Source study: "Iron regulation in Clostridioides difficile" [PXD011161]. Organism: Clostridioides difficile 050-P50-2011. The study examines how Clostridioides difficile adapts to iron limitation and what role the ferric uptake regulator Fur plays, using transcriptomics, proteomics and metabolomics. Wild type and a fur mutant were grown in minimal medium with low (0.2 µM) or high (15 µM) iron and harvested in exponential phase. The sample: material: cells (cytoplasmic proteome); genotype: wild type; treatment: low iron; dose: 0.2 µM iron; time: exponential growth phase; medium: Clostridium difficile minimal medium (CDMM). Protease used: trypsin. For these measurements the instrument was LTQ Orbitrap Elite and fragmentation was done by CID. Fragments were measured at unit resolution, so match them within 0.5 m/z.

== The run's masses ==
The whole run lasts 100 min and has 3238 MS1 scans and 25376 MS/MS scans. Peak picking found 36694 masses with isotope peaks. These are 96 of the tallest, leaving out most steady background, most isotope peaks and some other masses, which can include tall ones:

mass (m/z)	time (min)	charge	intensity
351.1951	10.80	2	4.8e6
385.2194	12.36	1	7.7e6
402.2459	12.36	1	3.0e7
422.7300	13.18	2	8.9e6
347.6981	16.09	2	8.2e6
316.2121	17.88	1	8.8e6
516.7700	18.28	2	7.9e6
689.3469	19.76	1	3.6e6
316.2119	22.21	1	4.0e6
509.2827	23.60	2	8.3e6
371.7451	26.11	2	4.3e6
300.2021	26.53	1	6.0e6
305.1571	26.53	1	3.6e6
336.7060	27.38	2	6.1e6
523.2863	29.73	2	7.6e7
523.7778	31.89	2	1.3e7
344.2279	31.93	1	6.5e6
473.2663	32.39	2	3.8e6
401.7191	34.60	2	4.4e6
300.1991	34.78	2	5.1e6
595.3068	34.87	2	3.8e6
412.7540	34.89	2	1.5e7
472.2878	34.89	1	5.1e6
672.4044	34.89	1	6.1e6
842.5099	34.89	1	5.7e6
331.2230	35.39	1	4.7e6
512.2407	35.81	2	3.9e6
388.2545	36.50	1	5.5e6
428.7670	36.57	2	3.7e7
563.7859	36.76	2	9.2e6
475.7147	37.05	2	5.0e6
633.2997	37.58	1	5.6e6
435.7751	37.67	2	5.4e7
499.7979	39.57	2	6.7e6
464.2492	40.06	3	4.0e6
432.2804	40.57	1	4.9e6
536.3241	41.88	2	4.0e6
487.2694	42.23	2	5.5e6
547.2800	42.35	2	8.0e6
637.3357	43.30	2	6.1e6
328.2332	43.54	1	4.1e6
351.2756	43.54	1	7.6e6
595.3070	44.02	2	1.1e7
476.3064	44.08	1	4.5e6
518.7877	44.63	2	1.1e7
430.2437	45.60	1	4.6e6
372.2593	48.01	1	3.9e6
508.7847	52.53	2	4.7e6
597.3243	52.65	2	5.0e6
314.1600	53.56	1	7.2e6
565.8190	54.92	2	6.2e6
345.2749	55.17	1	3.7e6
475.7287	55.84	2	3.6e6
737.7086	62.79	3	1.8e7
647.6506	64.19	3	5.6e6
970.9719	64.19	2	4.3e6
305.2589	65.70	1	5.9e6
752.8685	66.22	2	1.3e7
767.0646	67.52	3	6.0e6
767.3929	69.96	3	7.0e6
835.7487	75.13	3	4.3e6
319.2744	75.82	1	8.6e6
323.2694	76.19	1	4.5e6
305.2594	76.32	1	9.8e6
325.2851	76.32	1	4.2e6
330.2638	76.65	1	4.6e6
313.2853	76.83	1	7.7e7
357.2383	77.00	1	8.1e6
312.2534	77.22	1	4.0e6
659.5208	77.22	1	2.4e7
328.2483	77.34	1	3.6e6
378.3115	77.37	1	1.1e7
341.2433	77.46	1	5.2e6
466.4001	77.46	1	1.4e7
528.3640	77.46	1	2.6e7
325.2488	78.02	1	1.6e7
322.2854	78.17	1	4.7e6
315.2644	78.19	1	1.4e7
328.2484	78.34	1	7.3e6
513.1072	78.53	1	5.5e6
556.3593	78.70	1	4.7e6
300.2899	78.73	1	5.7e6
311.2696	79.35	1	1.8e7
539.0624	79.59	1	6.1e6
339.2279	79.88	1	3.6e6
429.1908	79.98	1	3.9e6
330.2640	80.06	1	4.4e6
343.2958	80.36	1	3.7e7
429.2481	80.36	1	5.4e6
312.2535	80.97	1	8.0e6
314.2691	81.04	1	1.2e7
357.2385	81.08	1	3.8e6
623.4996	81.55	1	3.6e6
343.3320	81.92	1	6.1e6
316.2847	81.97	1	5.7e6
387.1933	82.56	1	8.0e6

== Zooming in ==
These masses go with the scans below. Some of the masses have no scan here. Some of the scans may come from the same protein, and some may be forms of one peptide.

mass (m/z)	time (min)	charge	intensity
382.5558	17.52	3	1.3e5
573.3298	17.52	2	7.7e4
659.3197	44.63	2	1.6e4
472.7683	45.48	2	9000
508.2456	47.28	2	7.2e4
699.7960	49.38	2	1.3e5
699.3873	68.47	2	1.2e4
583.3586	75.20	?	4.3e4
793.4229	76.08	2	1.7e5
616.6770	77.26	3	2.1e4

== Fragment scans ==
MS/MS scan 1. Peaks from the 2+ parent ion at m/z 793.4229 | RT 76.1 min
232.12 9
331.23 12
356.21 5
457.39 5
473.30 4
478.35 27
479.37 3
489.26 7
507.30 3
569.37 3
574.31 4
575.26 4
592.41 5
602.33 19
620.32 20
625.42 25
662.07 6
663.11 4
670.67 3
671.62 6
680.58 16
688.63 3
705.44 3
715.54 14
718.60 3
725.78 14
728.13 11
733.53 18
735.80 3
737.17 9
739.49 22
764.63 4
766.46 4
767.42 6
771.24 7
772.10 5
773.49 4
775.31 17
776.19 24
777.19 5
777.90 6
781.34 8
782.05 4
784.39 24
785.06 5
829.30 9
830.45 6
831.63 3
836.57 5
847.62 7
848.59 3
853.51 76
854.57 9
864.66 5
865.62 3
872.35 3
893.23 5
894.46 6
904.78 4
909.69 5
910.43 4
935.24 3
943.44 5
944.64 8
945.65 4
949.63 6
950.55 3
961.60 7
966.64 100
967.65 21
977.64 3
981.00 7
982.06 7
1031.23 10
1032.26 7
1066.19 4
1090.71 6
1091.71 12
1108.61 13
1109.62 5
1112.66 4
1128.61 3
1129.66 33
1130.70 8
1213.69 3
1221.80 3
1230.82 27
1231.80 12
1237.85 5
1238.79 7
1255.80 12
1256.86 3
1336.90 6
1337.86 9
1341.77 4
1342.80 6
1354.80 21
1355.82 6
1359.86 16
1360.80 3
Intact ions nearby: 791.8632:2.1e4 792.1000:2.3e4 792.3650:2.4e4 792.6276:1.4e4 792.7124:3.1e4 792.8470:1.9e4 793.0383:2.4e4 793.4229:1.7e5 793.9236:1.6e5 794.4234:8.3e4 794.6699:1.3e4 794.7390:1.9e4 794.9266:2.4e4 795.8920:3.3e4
Peak assignments:
y2	232.12
y3	331.23
y4	478.35
y5	625.42
y6	739.49
y7	853.51
y8	966.64
y9	1129.66
y10	1230.82
y11	1359.86
y11²⁺	680.58
y12²⁺	737.17
b3	356.21
b4	457.39
b5	620.32
b6	733.53
b7	847.62
b8	961.60
b9	1108.61
b10	1255.80
b11	1354.80
y7-NH3	836.57
y8-NH3	949.63
y9-NH3	1112.66
y10-NH3	1213.69
y11-H2O	1341.77
y11-NH3	1342.80
y12-H2O²⁺	728.13
b5-H2O	602.33
b6-H2O	715.54
b8-NH3	944.64
b9-H2O	1090.71
b9-NH3	1091.71
b10-NH3	1238.79
b11-NH3	1337.86
a5	592.41
prec-H2O²⁺	784.39
y4 isotope	479.37
b7 isotope	848.59
y7 isotope	854.57
b8-NH3 isotope	945.65
y8-NH3 isotope	950.55
y8 isotope	967.65
b9 isotope	1109.62
y9 isotope	1130.70
y10 isotope	1231.80
b10 isotope	1256.86
b11 isotope	1355.82
y11 isotope	1360.80
Potential peptides:
#1 ILETYLNNFFVGR (99%)

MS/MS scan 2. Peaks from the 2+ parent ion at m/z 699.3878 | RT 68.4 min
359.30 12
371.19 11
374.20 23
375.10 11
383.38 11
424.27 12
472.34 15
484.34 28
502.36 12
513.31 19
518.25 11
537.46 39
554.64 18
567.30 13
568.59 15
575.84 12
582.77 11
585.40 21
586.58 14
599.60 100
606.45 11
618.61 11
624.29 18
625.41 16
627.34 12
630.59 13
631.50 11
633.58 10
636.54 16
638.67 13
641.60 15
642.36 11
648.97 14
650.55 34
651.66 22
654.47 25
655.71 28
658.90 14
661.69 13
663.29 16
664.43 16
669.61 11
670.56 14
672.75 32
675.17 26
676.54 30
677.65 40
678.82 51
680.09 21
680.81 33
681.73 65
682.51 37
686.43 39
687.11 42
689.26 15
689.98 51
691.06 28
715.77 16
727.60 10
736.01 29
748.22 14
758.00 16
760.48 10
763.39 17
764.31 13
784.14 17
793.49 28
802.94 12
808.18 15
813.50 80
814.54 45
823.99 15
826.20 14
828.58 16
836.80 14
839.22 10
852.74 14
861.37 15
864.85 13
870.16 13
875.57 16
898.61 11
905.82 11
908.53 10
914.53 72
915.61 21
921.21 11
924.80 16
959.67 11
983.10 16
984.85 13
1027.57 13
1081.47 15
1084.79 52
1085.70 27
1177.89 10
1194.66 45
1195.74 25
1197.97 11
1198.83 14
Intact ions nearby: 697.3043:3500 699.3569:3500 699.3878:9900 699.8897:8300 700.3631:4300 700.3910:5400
Peak assignments:
y4	374.20
y5	537.46
y6	650.55
y7	813.50
y8	914.53
y9	1027.57
y10	1084.79
y11²⁺	599.60
b4	371.19
b5	484.34
b6	585.40
b11	1194.66
prec-H2O²⁺	689.98
y7 isotope	814.54
y8 isotope	915.61
y10 isotope	1085.70
b11 isotope	1195.74
Potential peptides:
#1 AEIGLTYIYGIGK (99%)

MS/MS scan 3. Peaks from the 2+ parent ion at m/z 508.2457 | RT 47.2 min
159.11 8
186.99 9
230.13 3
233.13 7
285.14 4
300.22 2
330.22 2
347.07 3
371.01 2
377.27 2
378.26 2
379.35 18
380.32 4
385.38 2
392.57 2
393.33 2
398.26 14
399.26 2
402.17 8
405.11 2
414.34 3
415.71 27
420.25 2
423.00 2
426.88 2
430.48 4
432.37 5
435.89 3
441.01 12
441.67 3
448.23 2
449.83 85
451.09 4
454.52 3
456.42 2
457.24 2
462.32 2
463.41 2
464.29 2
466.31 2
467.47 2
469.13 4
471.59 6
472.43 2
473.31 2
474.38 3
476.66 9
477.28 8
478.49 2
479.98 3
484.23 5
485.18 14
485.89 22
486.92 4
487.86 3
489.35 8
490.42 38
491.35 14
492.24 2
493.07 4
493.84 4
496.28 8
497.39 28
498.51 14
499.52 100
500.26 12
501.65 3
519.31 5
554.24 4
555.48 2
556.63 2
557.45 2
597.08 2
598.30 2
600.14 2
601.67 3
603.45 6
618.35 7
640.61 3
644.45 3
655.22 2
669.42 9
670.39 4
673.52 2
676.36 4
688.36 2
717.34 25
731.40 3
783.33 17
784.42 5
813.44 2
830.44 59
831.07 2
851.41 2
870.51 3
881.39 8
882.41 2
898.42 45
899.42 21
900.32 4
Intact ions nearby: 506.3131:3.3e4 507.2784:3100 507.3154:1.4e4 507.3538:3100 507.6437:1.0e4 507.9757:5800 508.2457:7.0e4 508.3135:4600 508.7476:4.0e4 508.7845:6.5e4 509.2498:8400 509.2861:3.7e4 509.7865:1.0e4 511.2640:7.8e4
Peak assignments:
y2	233.13
y3	347.07
y4	462.32
y5	519.31
y6	618.35
y7	731.40
b2	285.14
b3	398.26
b4	497.39
b5	554.24
b6	669.42
b7	783.33
b8	898.42
b8²⁺	449.83
b8-NH3	881.39
prec-H2O²⁺	499.52
b3 isotope	399.26
b6 isotope	670.39
b7 isotope	784.42
b8-NH3 isotope	882.41
b8 isotope	899.42
Potential peptides:
#1 FHIVGDNDV (99%)

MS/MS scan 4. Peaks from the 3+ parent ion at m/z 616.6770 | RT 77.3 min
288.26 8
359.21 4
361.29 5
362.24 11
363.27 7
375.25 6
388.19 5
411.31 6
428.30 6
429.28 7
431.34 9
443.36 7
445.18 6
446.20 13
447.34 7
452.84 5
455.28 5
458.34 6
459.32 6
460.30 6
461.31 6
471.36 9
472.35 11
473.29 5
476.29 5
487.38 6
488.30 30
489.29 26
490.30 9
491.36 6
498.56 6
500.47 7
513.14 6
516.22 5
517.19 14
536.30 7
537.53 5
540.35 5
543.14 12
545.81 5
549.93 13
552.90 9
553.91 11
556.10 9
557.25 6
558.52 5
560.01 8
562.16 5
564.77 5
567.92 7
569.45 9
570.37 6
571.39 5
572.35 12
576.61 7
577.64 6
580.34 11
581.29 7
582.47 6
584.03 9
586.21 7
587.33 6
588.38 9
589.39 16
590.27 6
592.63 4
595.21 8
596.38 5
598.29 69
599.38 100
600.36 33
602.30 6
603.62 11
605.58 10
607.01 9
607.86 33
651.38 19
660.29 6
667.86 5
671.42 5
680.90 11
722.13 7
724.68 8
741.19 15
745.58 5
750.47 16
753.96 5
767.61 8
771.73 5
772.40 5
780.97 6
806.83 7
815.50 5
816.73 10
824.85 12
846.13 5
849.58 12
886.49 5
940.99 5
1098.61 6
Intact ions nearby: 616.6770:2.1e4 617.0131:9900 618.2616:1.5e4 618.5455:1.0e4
Peak assignments:
y2	288.26
y3	359.21
y4	488.30
y5	651.38
y6	750.47
y7	849.58
y9²⁺	517.19
y14²⁺	767.61
y15²⁺	824.85
b4	428.30
b8	815.50
b9	886.49
b11	1098.61
b11²⁺	549.93
b12²⁺	599.38
b13²⁺	680.90
y4-NH3	471.36
Potential peptides:
#1 SLNLSNSVAIVVYEALR (99%)

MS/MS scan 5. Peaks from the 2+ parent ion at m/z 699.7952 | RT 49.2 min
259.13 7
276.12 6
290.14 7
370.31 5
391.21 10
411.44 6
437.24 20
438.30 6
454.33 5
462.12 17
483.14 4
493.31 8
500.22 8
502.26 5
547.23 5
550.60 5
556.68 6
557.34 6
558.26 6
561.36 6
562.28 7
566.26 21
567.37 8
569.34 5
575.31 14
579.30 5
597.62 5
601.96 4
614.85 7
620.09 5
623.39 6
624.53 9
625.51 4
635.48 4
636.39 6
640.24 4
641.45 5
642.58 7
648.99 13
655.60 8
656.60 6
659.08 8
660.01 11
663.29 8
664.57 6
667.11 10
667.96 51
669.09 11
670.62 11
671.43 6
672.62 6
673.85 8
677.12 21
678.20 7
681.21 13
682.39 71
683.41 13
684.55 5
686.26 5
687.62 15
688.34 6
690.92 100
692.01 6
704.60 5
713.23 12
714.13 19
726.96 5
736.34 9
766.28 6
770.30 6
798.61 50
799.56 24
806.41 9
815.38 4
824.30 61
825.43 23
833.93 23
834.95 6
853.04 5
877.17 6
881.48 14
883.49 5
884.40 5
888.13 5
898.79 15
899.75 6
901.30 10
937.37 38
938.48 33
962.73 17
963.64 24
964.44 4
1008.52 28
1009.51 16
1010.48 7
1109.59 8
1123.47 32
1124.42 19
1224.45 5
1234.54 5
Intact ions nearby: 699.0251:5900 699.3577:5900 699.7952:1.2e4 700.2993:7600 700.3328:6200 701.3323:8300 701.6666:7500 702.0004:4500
Peak assignments:
y2	290.14
y3	437.24
y4	566.26
y6	824.30
y7	937.37
y8	1008.52
y9	1123.47
y9²⁺	562.28
b2	276.12
b3	391.21
b4	462.12
b5	575.31
b9	1109.59
b10	1224.45
y10-NH3	1234.54
b2-NH3	259.13
b6-H2O	686.26
b7-H2O	815.38
a5	547.23
prec-H2O²⁺	690.92
y3 isotope	438.30
y4 isotope	567.37
y6 isotope	825.43
y8 isotope	1009.51
y9 isotope	1124.42
Potential peptides:
#1 M[Oxidation]QDALEEEFDR (99%)

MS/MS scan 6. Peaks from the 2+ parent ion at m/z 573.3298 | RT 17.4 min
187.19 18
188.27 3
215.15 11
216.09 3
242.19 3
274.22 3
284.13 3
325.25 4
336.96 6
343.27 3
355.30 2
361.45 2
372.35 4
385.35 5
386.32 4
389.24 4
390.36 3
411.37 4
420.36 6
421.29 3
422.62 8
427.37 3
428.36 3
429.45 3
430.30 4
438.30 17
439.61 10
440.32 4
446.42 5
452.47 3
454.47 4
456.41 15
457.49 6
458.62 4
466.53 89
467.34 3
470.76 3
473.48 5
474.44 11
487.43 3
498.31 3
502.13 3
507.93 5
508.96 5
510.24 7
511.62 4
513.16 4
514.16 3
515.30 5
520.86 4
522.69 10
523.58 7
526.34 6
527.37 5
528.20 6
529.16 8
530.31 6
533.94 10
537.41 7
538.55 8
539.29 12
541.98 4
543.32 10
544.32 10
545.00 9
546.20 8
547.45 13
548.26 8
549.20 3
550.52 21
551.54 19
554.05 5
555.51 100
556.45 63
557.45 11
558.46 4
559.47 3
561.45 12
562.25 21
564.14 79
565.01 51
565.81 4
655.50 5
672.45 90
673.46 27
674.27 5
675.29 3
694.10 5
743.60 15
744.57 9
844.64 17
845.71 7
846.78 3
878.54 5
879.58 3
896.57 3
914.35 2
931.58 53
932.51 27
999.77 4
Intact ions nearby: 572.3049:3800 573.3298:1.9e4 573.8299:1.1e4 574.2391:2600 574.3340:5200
Peak assignments:
y3	389.24
y6	672.45
y7	743.60
y8	844.64
y9	931.58
y9²⁺	466.53
b2	215.15
b5	474.44
b10	999.77
y6-NH3	655.50
b4-H2O	385.35
b5-H2O	456.41
a2	187.19
a3	274.22
prec-H2O²⁺	564.14
b5-H2O isotope	457.49
y6 isotope	673.46
y7 isotope	744.57
y8 isotope	845.71
y9 isotope	932.51
Potential peptides:
#1 TLSTAPSVNKK (99%)

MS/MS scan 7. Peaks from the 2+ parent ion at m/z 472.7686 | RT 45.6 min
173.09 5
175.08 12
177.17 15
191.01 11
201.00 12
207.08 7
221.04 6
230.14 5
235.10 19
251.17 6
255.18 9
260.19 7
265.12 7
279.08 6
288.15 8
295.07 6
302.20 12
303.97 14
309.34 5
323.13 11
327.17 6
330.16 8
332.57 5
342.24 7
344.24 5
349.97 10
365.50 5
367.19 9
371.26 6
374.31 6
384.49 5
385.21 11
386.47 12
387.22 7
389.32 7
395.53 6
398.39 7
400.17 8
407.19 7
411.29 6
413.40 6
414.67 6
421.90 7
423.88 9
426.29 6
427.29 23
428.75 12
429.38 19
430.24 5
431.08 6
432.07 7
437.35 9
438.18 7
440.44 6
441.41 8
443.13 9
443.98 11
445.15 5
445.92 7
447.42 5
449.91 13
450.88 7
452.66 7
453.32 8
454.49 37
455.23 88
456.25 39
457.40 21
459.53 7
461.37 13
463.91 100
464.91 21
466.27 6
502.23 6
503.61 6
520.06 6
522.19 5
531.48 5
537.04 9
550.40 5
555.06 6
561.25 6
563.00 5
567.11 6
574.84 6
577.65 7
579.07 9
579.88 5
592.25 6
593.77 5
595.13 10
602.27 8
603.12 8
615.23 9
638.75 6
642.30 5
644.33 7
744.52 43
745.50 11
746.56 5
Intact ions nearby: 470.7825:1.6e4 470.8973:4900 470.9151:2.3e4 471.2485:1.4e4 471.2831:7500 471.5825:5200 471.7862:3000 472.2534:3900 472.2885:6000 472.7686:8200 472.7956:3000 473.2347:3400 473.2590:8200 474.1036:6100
Peak assignments:
y2	260.19
y3	389.32
y4	502.23
y5	615.23
y6	744.52
y7²⁺	437.35
b2	201.00
b3	330.16
b4	443.13
a2	173.09
a3	302.20
prec-H2O²⁺	463.91
y6 isotope	745.50
Potential peptides:
#1 AEEIIELK (95%)

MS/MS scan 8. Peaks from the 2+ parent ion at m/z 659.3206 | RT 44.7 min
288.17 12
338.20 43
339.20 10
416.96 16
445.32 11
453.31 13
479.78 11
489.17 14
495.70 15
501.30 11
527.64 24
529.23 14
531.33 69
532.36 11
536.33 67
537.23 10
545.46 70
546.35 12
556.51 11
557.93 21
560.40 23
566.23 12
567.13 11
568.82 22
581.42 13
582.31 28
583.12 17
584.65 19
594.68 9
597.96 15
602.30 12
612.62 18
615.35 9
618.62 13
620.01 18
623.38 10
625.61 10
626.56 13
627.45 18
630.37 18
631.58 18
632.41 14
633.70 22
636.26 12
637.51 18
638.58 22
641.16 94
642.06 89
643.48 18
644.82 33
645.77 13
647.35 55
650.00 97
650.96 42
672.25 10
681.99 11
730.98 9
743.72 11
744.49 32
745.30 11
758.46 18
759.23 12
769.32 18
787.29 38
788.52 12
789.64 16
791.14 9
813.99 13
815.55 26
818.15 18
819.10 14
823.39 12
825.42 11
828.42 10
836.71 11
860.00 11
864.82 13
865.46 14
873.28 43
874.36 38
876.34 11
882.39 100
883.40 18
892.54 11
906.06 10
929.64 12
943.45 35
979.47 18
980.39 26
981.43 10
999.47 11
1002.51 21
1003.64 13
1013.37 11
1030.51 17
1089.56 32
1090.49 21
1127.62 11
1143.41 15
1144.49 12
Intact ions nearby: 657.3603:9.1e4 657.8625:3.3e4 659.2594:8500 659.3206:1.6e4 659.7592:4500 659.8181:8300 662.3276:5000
Peak assignments:
y4	531.33
y5	630.37
y6	758.46
y7	873.28
y8	1002.51
y9	1089.56
y9²⁺	545.46
b4	445.32
b5	560.40
b7	787.29
b9	1030.51
b10	1143.41
b7-H2O	769.32
y2 or a3	288.17
prec-H2O²⁺	650.00
y4 isotope	532.36
y8 isotope	1003.64
y9 isotope	1090.49
b10 isotope	1144.49
Potential peptides:
#1 DLSEDQVNELR (99%)

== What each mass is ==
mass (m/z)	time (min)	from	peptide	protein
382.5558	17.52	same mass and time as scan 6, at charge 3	TLSTAPSVNKK	Penicillin-binding protein 1A (A0A069A6Z7)
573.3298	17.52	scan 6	TLSTAPSVNKK	Penicillin-binding protein 1A (A0A069A6Z7)
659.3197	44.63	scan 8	DLSEDQVNELR	rpsM
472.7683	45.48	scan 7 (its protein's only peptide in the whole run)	AEEIIELK	nadA (rests on one peptide)
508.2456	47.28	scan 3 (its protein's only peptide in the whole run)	FHIVGDNDV	cbiQ (rests on one peptide)
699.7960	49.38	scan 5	M[Oxidation]QDALEEEFDR	Penicillin-binding protein 1A (A0A069A6Z7)
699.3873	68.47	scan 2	AEIGLTYIYGIGK	rpsM
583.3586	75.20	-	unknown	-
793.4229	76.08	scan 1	ILETYLNNFFVGR	Penicillin-binding protein 1A (A0A069A6Z7)
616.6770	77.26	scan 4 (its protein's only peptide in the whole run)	SLNLSNSVAIVVYEALR	trmL (rests on one peptide)

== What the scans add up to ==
- Scans 1, 5 and 6: 3 peptides of Penicillin-binding protein 1A (BN1095_480013, A0A069A6Z7). These scans cover residues 107-117, 208-220 and 420-430 of its 897 residues.
- Scans 2 and 8: 2 peptides of Small ribosomal subunit protein uS13 (rpsM, Q18CI0). These scans cover residues 15-27 and 47-57 of its 123 residues.